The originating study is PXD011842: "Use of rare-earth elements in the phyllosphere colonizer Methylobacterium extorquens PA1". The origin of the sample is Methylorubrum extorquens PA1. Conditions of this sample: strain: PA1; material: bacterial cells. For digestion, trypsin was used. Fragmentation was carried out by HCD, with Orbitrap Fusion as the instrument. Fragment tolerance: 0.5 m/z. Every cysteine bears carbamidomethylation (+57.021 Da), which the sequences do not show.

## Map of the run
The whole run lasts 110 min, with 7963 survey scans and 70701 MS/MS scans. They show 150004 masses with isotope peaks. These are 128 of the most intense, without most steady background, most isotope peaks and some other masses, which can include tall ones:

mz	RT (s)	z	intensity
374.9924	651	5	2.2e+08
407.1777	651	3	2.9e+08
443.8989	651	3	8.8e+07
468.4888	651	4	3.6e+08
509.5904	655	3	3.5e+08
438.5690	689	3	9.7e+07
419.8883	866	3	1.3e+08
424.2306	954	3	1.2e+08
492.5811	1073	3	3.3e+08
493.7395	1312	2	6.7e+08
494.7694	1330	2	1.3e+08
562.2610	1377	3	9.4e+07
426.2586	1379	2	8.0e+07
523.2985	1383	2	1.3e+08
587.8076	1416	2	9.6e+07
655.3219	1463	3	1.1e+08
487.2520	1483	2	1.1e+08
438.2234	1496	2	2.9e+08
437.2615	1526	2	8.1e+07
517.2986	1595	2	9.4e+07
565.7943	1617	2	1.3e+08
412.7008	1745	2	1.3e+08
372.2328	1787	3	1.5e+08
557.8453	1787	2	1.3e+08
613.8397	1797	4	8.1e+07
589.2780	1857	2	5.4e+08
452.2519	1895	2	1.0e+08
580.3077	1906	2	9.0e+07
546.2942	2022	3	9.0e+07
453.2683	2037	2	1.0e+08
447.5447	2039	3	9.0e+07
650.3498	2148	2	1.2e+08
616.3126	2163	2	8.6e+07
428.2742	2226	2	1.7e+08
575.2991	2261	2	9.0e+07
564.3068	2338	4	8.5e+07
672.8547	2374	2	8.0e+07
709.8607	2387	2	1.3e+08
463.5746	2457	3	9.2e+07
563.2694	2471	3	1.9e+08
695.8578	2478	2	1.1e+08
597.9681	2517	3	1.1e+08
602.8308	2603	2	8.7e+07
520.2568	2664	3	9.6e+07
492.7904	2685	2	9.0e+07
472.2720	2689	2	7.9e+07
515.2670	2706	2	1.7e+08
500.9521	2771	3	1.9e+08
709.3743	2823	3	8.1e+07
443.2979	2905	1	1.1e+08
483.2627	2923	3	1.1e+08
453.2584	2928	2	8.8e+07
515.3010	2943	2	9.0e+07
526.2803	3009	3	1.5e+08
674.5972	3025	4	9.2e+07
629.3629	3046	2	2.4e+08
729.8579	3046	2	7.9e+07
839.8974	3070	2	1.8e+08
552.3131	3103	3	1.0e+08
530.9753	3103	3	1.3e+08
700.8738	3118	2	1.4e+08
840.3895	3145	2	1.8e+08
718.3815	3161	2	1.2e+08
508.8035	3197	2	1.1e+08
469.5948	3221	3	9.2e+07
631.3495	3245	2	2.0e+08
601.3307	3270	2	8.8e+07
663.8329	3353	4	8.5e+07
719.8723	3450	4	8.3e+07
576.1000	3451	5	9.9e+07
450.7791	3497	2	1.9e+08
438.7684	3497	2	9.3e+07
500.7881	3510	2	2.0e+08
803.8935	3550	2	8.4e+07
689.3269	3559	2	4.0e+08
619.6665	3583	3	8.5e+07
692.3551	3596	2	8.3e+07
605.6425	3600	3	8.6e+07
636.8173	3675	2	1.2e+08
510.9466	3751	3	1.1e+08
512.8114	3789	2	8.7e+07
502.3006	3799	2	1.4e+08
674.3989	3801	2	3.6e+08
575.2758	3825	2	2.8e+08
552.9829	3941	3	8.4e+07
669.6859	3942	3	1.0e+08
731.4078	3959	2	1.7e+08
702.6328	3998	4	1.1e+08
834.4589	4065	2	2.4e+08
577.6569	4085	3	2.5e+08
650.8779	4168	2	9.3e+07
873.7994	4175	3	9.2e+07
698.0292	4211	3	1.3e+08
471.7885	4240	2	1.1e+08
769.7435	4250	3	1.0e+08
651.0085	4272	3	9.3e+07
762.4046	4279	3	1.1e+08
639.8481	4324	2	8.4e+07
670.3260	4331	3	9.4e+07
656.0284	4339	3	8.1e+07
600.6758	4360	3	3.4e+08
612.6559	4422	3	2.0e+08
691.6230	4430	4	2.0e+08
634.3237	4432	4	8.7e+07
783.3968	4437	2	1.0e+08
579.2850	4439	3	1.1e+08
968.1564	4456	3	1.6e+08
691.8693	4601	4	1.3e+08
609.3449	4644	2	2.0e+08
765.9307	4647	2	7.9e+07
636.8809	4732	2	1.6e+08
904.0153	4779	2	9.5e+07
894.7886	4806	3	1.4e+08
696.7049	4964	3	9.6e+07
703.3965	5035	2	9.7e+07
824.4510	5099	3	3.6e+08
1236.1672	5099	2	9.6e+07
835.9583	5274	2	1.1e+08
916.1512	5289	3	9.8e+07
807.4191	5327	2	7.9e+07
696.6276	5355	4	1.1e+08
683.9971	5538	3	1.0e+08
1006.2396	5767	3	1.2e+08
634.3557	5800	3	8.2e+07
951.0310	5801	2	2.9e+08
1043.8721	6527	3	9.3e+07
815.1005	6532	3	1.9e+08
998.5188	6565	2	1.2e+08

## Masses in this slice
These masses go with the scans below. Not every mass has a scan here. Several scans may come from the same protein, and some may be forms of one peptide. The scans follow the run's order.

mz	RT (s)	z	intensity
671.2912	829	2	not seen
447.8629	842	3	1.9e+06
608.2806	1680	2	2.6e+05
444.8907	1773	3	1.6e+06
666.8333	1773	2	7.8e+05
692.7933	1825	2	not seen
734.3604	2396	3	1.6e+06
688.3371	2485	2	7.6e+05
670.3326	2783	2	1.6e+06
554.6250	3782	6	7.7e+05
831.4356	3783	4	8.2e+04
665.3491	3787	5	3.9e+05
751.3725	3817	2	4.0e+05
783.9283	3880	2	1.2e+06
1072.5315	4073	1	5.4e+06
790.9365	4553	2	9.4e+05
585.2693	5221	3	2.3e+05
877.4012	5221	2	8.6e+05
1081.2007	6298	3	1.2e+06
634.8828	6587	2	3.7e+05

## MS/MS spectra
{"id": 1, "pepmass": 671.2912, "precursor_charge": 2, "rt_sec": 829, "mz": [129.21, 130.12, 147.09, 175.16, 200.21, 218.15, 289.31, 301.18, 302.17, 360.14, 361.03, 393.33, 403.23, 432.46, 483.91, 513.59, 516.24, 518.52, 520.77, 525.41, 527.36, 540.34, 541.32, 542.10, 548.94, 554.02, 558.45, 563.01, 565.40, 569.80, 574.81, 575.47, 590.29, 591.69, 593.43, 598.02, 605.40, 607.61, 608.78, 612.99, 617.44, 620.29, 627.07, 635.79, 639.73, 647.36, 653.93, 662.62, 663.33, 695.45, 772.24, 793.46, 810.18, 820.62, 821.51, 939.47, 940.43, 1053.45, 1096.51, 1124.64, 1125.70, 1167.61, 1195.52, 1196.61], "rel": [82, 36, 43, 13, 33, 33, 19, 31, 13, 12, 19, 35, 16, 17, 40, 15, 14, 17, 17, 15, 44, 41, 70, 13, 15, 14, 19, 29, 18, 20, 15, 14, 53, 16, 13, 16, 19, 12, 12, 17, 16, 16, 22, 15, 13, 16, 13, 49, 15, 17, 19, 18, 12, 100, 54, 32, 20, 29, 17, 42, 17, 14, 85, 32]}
Call: MEDRDYENAAK
Confidence: 99%
Next best: none close
Protein: Outer membrane protein assembly factor BamD (bamD, B7KSD1, Methylorubrum extorquens)
Assigned peaks: b10 (1195.52), y1-H2O (129.21), y9 2+ (541.32), precursor-H2O 2+ (662.62), b8 2+ (527.36), y1 (147.09), b9 (1124.64), y8 2+ (483.91), y2 (218.15), y2-H2O (200.21), b7 (939.47), b10 M+1 (1196.61), b8 (1053.45), b7 M+1 (940.43), y3 (289.31), y7-NH3 or b6-NH3 (793.46), y6 (695.45), b9 M+1 (1125.70), y4 (403.23), b5 (647.36), b6 or y7 (810.18)

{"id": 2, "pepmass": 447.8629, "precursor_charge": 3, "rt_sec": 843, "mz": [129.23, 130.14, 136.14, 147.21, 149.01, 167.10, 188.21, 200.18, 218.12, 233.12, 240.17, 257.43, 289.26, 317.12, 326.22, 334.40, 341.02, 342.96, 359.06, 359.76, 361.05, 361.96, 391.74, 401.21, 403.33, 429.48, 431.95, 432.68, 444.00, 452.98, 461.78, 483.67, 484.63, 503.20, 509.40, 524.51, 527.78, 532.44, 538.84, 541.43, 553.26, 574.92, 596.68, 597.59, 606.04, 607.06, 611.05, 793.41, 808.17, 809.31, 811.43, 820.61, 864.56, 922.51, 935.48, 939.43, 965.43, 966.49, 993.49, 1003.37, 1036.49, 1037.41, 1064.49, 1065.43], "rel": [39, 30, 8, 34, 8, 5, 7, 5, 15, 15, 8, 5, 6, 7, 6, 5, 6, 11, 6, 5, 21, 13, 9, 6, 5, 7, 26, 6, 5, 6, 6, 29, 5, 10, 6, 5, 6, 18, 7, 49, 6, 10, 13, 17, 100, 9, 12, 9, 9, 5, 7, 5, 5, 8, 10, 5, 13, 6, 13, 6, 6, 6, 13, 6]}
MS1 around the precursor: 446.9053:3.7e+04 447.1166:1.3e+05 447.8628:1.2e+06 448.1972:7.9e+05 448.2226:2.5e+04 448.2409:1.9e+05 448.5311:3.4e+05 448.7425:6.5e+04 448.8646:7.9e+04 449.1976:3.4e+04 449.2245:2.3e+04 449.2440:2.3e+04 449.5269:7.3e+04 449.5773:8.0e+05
The same neutral mass as scan 1, at another charge and at about the same time. The peaks in common include that scan's b7, y1, y2, y3, y4, y8 2+ and y9 2+.
Call: MEDRDYENAAK
Confidence: 99%
Next best: none close
Protein: Outer membrane protein assembly factor BamD (bamD, B7KSD1, Methylorubrum extorquens)
Assigned peaks: y10 2+ (606.04), y9 2+ (541.43), y1-H2O (129.23), y1 (147.21), y8 2+ (483.67), y5 or b4 (532.44), y2 (218.12), a2 (233.12), y9-NH3 (1064.49), y7-NH3 or b6-NH3 (793.41), Y immonium (136.14), y3 (289.26), y9-NH3 M+1 (1065.43), b8-NH3 (1036.49), y4 (403.33), b7 (939.43), y2-H2O (200.18)

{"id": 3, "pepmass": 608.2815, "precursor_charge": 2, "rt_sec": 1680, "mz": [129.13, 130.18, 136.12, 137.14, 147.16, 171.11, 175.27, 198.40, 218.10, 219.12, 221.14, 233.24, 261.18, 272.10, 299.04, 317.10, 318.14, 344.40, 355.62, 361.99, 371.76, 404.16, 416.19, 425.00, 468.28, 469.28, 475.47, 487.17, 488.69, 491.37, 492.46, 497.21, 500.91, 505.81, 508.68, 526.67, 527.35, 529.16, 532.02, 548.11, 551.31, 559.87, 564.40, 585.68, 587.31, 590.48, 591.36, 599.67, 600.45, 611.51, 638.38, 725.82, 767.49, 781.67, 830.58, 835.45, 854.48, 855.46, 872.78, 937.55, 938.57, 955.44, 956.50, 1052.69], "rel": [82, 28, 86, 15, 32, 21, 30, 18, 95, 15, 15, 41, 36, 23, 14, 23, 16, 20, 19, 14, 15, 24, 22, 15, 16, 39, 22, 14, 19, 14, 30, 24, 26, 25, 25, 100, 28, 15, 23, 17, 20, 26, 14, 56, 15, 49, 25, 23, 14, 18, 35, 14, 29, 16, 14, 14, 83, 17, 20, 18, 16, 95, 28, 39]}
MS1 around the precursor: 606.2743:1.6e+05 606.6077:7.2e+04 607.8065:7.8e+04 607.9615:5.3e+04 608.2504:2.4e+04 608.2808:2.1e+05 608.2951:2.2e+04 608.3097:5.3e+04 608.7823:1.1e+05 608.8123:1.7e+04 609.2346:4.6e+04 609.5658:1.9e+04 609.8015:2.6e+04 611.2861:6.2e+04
Call: YPTSEYAADAK
Confidence: 99%
Next best: none close
Protein: Outer membrane protein assembly factor BamD (bamD, B7KSD1, Methylorubrum extorquens)
Assigned peaks: y10 2+ (526.67), y9 (955.44), y2 (218.10), y8 (854.48), y1-H2O (129.13), a2 (233.24), y10 (1052.69), b2 (261.18), y6 (638.38), y1 (147.16), y7 (767.49), y9 M+1 (956.50), y4 (404.16), y8 M+1 (855.46)

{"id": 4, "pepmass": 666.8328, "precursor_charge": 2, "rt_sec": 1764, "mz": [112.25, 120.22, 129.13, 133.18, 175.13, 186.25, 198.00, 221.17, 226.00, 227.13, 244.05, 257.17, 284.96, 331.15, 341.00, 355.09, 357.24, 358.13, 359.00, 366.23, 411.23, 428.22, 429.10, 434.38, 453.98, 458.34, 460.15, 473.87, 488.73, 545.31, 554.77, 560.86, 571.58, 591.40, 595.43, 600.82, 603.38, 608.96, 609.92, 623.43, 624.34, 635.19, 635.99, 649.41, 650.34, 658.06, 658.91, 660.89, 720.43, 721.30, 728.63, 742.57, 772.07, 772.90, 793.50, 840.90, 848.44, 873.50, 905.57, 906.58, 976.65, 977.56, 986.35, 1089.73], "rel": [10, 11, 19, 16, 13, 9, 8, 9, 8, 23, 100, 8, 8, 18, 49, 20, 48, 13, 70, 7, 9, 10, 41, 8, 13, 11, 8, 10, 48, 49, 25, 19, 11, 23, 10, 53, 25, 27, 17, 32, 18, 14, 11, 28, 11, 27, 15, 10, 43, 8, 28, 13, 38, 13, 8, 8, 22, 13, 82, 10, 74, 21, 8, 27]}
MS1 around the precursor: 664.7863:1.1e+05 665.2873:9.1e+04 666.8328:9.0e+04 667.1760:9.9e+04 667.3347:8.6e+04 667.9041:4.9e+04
Call: DQLAGKEMEVGR
Confidence: 99%
Next best: none close
Protein: Outer membrane protein assembly factor BamD (bamD, B7KSD1, Methylorubrum extorquens)
Assigned peaks: b2 (244.05), y8 (905.57), y9 (976.65), y10 2+ (545.31), b3 (357.24), y9 2+ (488.73), y6 (720.43), y10 (1089.73), precursor-H2O 2+ (658.06), b2-NH3 (227.13), y5 (591.40), y7 (848.44), y9 M+1 (977.56), y1 (175.13), b7 (742.57), b3 M+1 (358.13), b8 (873.50), b6-H2O (595.43), y8 M+1 (906.58), b4 (428.22), b4-NH3 (411.23), y6 M+1 (721.30)

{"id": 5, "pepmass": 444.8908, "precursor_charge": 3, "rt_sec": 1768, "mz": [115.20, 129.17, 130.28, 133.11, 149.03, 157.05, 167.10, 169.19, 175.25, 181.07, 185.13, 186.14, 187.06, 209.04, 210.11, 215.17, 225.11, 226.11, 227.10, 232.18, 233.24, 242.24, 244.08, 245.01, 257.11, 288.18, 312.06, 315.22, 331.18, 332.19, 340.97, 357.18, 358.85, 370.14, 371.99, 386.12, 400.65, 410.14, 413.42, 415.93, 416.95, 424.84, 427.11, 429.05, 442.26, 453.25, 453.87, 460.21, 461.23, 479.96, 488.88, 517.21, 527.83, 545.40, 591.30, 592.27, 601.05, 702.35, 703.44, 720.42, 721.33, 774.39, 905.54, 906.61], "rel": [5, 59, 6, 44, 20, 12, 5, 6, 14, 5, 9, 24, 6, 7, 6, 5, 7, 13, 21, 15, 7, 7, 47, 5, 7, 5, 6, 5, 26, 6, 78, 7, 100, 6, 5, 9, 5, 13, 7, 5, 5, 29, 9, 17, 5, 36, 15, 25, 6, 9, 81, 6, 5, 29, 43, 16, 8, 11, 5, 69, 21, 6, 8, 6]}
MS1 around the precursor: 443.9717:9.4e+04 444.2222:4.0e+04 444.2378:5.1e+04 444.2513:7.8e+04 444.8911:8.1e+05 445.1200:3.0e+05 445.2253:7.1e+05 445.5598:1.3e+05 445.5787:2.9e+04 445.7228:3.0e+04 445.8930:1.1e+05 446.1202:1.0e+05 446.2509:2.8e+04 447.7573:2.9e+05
The same neutral mass as scan 4, in a different charge state and at about the same time. Recurring here: scan 4's b2, b3, y1, y5, y6, y8, y9 2+ and y10 2+.
Call: DQLAGKEMEVGR
Confidence: 99%
Next best: none close
Protein: Outer membrane protein assembly factor BamD (bamD, B7KSD1, Methylorubrum extorquens)
Assigned peaks: y9 2+ (488.88), y6 (720.42), b2 (244.08), y5 (591.30), y8 2+ (453.25), y10 2+ (545.40), y7 2+ (424.84), y3 (331.18), y4 (460.21), b2-NH3 (227.10), y6 M+1 (721.33), y5 M+1 (592.27), y2 (232.18), y1 (175.25), b4-H2O (410.14), b2-H2O (226.11), y6-H2O (702.35), y9-H2O 2+ (479.96), y8 (905.54), b3 (357.18), y4 M+1 (461.23), y2-NH3 (215.17), y6-H2O M+1 (703.44), y4-H2O (442.26)

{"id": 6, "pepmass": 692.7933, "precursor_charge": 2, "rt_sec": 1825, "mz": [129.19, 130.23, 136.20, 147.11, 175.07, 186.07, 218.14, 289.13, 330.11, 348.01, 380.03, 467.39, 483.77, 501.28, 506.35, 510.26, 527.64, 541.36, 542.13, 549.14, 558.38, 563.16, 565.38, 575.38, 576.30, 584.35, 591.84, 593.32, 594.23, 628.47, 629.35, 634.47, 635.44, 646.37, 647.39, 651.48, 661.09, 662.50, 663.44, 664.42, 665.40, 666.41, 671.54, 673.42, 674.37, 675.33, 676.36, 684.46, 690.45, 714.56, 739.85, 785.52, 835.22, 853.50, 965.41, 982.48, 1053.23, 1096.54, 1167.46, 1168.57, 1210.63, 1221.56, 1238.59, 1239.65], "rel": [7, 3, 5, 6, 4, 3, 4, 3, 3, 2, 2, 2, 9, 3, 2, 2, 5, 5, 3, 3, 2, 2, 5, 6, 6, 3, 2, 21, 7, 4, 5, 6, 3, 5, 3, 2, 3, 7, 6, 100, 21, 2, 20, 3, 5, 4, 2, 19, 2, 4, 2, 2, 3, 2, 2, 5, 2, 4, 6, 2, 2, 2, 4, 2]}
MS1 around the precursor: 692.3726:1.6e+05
Compared with scan 1, the neutral mass is about 43.00 Da heavier. Recurring here: scan 1's y2, y3, y8 2+ and y9 2+. Moved by the same mass: that scan's b5 to 690.45, b7 to 982.48, b8 to 1096.54, b9 to 1167.46, b10 to 1238.59.
Call: [Carbamyl]-MEDRDYENAAK
Confidence: 90%
Next best: none close
Protein: Outer membrane protein assembly factor BamD (bamD, B7KSD1, Methylorubrum extorquens)
Assigned peaks: y8 2+ (483.77), y1-H2O (129.19), b4 (575.38), b9 (1167.46), b7 (982.48), Y immonium (136.20), y9 2+ (541.36), y2 (218.14), b1 (175.07), b8 (1096.54), b10 (1238.59), b5-NH3 (673.42), b6-H2O (835.22), y3 (289.13), b6 (853.50), b5 (690.45), b10 M+1 (1239.65), b7-NH3 (965.41), b9 M+1 (1168.57), b10-NH3 (1221.56)

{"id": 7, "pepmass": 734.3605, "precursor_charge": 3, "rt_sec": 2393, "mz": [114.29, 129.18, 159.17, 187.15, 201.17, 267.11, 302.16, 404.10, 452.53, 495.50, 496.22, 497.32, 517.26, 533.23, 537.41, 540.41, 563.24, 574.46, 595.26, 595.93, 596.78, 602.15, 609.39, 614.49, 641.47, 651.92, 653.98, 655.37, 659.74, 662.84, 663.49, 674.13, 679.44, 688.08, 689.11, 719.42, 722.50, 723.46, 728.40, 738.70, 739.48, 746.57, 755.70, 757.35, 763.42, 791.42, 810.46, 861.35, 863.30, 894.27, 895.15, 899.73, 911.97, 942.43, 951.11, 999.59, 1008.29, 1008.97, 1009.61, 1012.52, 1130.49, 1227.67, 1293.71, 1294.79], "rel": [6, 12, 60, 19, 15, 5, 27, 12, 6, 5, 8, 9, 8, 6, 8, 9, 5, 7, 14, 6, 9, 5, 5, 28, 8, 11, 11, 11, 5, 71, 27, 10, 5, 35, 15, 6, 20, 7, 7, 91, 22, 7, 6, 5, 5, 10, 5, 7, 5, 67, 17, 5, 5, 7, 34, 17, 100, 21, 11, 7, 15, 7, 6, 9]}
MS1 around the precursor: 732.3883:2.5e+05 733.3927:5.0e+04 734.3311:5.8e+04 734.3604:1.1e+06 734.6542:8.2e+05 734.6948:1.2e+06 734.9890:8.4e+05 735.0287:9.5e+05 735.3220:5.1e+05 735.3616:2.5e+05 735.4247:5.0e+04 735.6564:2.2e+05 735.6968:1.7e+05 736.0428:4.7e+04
Call: no reliable match

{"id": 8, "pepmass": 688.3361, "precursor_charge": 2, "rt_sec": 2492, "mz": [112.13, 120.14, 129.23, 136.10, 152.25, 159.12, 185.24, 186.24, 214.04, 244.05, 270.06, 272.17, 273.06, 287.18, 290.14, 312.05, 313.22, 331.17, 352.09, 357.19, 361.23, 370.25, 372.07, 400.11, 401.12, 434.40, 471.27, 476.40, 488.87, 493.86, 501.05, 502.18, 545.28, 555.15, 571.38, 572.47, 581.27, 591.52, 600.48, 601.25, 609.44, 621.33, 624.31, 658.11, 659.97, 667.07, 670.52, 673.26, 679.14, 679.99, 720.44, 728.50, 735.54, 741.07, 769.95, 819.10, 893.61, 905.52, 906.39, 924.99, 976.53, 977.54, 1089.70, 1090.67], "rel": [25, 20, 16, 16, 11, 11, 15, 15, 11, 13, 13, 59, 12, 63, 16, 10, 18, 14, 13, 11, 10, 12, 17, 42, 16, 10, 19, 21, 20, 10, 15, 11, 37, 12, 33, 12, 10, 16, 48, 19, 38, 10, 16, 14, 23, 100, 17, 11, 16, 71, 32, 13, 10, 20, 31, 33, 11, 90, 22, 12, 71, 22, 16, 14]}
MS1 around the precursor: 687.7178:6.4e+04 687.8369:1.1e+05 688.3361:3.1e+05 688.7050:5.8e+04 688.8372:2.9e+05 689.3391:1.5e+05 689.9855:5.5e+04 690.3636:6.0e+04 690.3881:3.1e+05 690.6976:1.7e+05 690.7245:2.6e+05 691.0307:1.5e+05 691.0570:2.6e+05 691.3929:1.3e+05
Relative to scan 4, the neutral mass is about 43.01 Da heavier. Shared peaks include that scan's y6, y8, y9, y9 2+, y10 and y10 2+. Moved by the same mass: scan 4's b2 to 287.18, b3 to 400.11, b4 to 471.27.
Call: [Carbamyl]-DQLAGKEMEVGR
Confidence: 80%
Next best: none close
Protein: Outer membrane protein assembly factor BamD (bamD, B7KSD1, Methylorubrum extorquens), if the peptide is right
Assigned peaks: y8 (905.52), y9 (976.53), b2 (287.18), b3 (400.11), y11 2+ (609.44), y10 2+ (545.28), y6 (720.44), y8 M+1 (906.39), y9 M+1 (977.54), y9 2+ (488.87), b4 (471.27), y3-H2O (313.22), y10 (1089.70), b3 M+1 (401.12), y3 (331.17), y10 M+1 (1090.67), b2-NH3 (270.06), b1 (159.12)

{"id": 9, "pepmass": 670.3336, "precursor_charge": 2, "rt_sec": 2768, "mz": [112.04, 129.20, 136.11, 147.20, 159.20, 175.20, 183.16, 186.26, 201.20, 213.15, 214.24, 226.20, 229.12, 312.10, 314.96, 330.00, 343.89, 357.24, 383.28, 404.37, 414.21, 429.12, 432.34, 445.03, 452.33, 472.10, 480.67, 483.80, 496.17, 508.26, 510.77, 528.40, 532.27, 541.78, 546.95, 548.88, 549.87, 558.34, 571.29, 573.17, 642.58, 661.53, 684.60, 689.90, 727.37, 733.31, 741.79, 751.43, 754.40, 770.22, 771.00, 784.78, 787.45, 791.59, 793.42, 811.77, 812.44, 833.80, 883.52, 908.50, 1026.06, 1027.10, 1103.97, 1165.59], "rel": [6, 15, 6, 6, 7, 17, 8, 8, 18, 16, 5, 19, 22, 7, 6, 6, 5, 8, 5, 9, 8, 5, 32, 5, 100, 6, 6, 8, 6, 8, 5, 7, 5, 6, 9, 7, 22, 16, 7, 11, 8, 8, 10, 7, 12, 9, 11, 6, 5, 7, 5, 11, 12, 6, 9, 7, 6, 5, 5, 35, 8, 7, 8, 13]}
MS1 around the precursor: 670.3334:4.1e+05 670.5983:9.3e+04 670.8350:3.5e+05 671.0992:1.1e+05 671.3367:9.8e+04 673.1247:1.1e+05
Call: [Gln->pyro-Glu]-QIPDVTRDQER
Confidence: 60%
Next best: none close
Protein: Outer membrane protein assembly factor BamD (bamD, B7KSD1, Methylorubrum extorquens), if the peptide is right
Assigned peaks: y7 2+ (452.33), b8 (908.50), y3 (432.34), y1 (175.20), y9 2+ (558.34), b10 (1165.59), y6-NH3 (787.45), b7 (793.42), y3-H2O (414.21), precursor-H2O 2+ (661.53), b1 (112.04)

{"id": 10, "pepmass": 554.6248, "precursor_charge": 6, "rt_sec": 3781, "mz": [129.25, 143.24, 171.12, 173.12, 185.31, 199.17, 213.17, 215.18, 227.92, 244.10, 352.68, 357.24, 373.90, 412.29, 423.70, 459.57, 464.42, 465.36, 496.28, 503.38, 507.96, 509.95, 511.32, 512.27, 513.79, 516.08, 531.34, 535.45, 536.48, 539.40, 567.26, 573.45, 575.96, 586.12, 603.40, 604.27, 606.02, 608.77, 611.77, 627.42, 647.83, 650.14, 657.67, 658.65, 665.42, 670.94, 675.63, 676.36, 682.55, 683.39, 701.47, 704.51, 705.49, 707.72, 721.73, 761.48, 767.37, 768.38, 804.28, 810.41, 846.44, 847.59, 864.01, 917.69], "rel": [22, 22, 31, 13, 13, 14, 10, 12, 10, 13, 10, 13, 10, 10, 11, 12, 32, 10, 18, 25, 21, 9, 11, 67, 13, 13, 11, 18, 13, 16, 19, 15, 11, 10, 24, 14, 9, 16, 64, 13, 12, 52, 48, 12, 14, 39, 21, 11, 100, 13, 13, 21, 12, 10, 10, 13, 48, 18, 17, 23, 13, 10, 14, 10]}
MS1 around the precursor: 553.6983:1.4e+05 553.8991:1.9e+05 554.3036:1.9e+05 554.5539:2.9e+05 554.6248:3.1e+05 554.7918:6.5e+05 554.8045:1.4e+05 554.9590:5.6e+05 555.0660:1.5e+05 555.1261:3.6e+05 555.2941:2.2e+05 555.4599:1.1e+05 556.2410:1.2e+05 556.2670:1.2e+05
Call: VVIGADQVLECEGQVFHKPADLAAAHAHLAR
Confidence: 99%
Next best: none close
Protein: Nucleoside triphosphate pyrophosphatase (maf, A0AAX3WJJ6, Methylorubrum extorquens)
Assigned peaks: y13 2+ or b12 2+ (657.67), y21 3+ (767.37), y19 3+ or b18 3+ (670.94), a2 (171.12), y6 (704.51), y5 (567.26), y4 (496.28), y11 2+ (573.45), b2 (199.17), y8 (846.44), y6 M+1 (705.49)

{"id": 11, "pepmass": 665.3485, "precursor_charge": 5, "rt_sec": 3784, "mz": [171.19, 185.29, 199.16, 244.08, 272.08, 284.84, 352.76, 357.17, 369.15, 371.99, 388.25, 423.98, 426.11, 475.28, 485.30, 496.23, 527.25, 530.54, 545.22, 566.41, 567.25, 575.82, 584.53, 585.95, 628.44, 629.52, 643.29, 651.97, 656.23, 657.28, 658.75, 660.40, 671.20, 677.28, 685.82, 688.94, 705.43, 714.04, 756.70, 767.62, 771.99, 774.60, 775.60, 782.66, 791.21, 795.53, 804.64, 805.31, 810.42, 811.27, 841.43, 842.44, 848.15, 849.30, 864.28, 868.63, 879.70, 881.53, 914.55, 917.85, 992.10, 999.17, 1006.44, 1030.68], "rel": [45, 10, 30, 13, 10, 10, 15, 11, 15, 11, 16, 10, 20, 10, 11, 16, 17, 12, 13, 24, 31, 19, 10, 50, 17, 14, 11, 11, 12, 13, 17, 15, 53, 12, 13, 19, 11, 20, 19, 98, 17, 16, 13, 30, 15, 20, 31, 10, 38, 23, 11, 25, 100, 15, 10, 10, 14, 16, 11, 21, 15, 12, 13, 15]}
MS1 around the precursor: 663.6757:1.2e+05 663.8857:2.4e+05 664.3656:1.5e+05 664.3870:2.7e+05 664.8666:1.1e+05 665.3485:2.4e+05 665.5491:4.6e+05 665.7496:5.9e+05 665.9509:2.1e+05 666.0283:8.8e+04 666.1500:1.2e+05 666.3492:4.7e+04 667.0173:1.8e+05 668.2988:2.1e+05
The same neutral mass as scan 10, in a different charge state and at about the same time. Recurring here: scan 10's b2, y4 and y5.
Call: VVIGADQVLECEGQVFHKPADLAAAHAHLAR
Confidence: 99%
Next best: none close
Protein: Nucleoside triphosphate pyrophosphatase (maf, A0AAX3WJJ6, Methylorubrum extorquens)
Assigned peaks: y23 3+ (848.15), a2 (171.19), y22 3+ (810.42), y5 (567.25), b2 (199.16), y15 3+ or a6 (527.25), y4 (496.23), b4 (369.15), y10 (1030.68), y18 3+ (651.97), y8 2+ (423.98)

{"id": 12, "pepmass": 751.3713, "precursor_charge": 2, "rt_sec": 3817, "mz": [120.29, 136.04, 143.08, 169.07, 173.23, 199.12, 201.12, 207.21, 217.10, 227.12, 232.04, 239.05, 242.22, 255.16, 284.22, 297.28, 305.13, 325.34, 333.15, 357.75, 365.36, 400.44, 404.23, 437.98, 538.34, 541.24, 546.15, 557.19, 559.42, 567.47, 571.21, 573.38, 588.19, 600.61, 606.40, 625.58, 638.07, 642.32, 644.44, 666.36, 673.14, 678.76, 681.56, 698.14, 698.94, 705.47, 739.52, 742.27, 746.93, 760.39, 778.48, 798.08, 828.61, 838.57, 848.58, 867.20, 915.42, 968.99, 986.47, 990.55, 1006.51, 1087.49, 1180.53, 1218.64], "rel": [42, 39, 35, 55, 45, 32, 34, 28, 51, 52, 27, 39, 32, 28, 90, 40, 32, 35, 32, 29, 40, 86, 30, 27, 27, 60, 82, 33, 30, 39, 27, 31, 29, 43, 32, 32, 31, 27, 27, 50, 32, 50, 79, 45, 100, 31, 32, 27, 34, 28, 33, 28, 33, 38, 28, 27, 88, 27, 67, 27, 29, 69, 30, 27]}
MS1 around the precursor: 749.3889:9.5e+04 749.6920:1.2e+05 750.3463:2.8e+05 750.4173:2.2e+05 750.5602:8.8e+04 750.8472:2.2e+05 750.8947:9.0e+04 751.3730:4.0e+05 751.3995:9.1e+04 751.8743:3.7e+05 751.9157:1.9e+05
Call: GLLMTAYANYEGAK
Confidence: 99%
Next best: none close
Protein: Outer membrane protein assembly factor BamD (bamD, B7KSD1, Methylorubrum extorquens)
Assigned peaks: b3 (284.22), y8 (915.42), y10 (1087.49), y9 (986.47), y12 2+ (666.36), Y immonium (136.04), a2 (143.08), y4 (404.23), a6 (559.42), y11 (1218.64), precursor-H2O 2+ (742.27)

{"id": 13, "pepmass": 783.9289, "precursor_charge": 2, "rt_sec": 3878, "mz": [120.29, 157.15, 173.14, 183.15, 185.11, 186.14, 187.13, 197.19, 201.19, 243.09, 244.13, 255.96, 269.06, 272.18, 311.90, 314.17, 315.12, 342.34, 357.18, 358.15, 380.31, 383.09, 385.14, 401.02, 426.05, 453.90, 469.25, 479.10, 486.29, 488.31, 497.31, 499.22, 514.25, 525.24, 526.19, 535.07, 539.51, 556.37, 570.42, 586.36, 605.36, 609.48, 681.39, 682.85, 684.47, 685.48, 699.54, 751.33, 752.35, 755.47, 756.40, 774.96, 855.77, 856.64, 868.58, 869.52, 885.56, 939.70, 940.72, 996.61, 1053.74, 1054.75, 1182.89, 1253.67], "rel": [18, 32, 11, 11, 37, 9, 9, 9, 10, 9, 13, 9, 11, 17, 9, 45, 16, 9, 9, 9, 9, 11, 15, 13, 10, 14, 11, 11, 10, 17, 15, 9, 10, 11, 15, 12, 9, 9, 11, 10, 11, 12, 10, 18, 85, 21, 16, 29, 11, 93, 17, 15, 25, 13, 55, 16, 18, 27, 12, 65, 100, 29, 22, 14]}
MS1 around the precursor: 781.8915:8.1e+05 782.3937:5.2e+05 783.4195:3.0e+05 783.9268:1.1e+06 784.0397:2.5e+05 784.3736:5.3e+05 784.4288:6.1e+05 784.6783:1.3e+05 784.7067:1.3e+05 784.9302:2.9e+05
Call: ALEAEGGALAPVELAR
Confidence: 99%
Next best: none close
Protein: Nucleoside triphosphate pyrophosphatase (maf, A0AAX3WJJ6, Methylorubrum extorquens)
Assigned peaks: y11 (1053.74), y7 (755.47), y6 (684.47), y10 (996.61), y8 (868.58), b3 (314.17), b2 (185.11), a2 or y1-H2O (157.15), y11 M+1 (1054.75), y9 (939.70), y6 M+1 (685.48), y4 (488.31), y7 M+1 (756.40), y8 M+1 (869.52), precursor-H2O 2+ (774.96), b4 (385.14), y13 (1253.67), y9 M+1 (940.72), b8-H2O (681.39), a5 (486.29), b5 (514.25), a4 (357.18)

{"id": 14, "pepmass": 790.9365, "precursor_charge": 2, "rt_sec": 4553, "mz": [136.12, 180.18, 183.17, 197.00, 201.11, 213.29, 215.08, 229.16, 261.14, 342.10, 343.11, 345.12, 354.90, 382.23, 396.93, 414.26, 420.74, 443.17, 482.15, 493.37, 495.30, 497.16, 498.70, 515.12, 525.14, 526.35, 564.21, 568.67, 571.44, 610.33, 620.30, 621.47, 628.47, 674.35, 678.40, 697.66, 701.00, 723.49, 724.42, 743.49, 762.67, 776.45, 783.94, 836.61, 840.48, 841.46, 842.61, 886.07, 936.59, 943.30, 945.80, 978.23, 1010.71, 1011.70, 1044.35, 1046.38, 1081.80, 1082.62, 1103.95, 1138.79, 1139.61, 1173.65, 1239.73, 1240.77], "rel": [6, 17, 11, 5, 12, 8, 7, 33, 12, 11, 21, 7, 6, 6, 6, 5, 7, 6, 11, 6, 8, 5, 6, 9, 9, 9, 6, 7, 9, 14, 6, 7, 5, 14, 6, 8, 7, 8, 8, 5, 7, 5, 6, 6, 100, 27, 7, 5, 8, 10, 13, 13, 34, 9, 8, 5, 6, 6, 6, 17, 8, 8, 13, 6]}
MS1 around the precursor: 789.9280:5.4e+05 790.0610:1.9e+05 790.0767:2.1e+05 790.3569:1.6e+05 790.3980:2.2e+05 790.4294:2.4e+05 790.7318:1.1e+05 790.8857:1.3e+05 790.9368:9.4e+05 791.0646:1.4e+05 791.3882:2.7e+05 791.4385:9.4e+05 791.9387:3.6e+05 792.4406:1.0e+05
Call: DLLTGAGLPVETAPAR
Confidence: 99%
Next best: none close
Protein: Nucleoside triphosphate pyrophosphatase (maf, A0AAX3WJJ6, Methylorubrum extorquens)
Assigned peaks: y8 (840.48), y10 (1010.71), b2 (229.16), y8 M+1 (841.46), y3 (343.11), y12 (1138.79), b7-H2O (610.33), y13 (1239.73), a2 (201.11), b5-H2O (482.15), b3 (342.10), y10 M+1 (1011.70), y5 (515.12), b6 (571.44), y9-NH3 (936.59), y12 M+1 (1139.61), b8-H2O (723.49), y8 2+ (420.74), b4 (443.17), y11 (1081.80), y13 M+1 (1240.77), b7 (628.47), y7 (743.49), y4 (414.26)

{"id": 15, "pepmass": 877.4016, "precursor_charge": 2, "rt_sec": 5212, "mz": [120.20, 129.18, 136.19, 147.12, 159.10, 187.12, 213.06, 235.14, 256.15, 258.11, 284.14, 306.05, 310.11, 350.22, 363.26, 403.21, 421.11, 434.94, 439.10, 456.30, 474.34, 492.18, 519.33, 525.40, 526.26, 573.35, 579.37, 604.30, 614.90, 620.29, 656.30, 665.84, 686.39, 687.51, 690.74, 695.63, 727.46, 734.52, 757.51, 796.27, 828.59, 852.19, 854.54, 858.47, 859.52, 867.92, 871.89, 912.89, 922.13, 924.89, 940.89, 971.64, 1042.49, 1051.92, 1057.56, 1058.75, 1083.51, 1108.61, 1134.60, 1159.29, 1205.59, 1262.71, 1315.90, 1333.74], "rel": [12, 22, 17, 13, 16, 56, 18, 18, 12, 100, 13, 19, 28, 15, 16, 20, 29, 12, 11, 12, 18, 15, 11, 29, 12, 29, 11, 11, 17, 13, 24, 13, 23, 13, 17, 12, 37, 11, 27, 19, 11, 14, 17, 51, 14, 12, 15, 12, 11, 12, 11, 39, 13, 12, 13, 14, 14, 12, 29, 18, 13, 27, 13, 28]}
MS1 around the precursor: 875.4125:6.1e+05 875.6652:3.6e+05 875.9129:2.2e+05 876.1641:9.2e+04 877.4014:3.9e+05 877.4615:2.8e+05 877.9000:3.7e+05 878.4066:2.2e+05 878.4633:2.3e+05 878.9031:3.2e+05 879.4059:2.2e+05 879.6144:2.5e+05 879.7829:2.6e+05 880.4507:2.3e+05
Call: DAAYAQYLMAMSQYK
Confidence: 99%
Next best: none close
Protein: Outer membrane protein assembly factor BamD (bamD, B7KSD1, Methylorubrum extorquens)
Assigned peaks: b3 (258.11), b2 (187.12), y7 (858.47), y8 (971.64), y6 (727.46), y9 (1134.60), b4 (421.11), y4 (525.40), y11 (1333.74), y2 (310.11), y10 (1262.71), y5 (656.30), y1-H2O (129.18), b4-H2O (403.21), b5-H2O (474.34), Y immonium (136.19), a2 (159.10), b5 (492.18), y7 M+1 (859.52), y1 (147.12), b6 (620.29), y4 M+1 (526.26)

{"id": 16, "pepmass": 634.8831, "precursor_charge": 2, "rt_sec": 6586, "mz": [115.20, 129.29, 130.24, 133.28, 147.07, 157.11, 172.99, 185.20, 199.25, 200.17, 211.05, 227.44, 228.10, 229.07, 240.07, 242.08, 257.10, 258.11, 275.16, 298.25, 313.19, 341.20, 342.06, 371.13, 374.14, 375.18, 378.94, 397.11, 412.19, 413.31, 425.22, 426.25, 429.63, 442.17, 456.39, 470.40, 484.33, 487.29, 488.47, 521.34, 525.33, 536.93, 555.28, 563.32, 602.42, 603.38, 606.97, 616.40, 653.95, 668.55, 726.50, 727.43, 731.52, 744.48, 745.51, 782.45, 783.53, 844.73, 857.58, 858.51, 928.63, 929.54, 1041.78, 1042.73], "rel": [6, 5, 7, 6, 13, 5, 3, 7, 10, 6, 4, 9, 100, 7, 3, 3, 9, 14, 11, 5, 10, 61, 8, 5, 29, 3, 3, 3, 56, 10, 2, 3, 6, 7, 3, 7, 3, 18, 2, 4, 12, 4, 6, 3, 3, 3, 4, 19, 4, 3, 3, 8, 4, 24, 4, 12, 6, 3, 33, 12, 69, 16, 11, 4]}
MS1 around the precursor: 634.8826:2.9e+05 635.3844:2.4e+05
Call: [Carbamyl]-ALIALQELVQK
Confidence: 90%
Next best: none close
Protein: Outer membrane protein assembly factor BamD (bamD, B7KSD1, Methylorubrum extorquens)
Assigned peaks: b2 (228.10), y8 (928.63), b3 (341.20), b4 (412.19), y7 (857.58), y3 (374.14), y6 (744.48), y5 (616.40), y4 (487.29), y8 M+1 (929.54), y2-NH3 (258.11), y1 (147.07), y7 M+1 (858.51), b7 (782.45), b5 (525.33), y9 (1041.78), y2 (275.16), b4 M+1 (413.31), a3 (313.19), y2-H2O (257.10), y6-NH3 (727.43), b7 M+1 (783.53), y9 2+ (521.34), y6 M+1 (745.51), y9 M+1 (1042.73), y3 M+1 (375.18), y6-H2O (726.50), y4 M+1 (488.47)

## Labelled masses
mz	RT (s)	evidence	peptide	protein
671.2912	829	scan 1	MEDRDYENAAK	bamD
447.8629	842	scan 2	MEDRDYENAAK	bamD
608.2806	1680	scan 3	YPTSEYAADAK	bamD
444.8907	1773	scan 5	DQLAGKEMEVGR	bamD
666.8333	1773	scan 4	DQLAGKEMEVGR	bamD
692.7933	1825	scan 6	[Carbamyl]-MEDRDYENAAK	bamD
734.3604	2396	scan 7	no label	-
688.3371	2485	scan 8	[Carbamyl]-DQLAGKEMEVGR (uncertain)	bamD, if the peptide is right
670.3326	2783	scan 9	[Gln->pyro-Glu]-QIPDVTRDQER (uncertain)	bamD, if the peptide is right
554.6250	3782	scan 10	VVIGADQVLECEGQVFHKPADLAAAHAHLAR	maf
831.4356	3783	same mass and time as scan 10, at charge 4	VVIGADQVLECEGQVFHKPADLAAAHAHLAR	maf
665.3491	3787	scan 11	VVIGADQVLECEGQVFHKPADLAAAHAHLAR	maf
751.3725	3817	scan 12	GLLMTAYANYEGAK	bamD
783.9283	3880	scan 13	ALEAEGGALAPVELAR	maf
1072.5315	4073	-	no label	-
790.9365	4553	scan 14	DLLTGAGLPVETAPAR	maf
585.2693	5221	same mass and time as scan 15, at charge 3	DAAYAQYLMAMSQYK	bamD
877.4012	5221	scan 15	DAAYAQYLMAMSQYK	bamD
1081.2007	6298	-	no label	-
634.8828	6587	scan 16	[Carbamyl]-ALIALQELVQK	bamD

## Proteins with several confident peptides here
- Scans 1, 2, 3, 4, 5, 6, 12, 15 and 16: 6 peptides of Outer membrane protein assembly factor BamD (bamD, B7KSD1, Methylorubrum extorquens). These scans cover residues 59-69, 87-100, 120-134, 149-170 and 178-189 of its 291 residues. Scans 8 and 9 may belong here too.
- Scans 10, 11, 13 and 14: 3 peptides of Nucleoside triphosphate pyrophosphatase (maf, A0AAX3WJJ6, Methylorubrum extorquens). These scans cover residues 24-39, 44-59 and 77-107 of its 204 residues.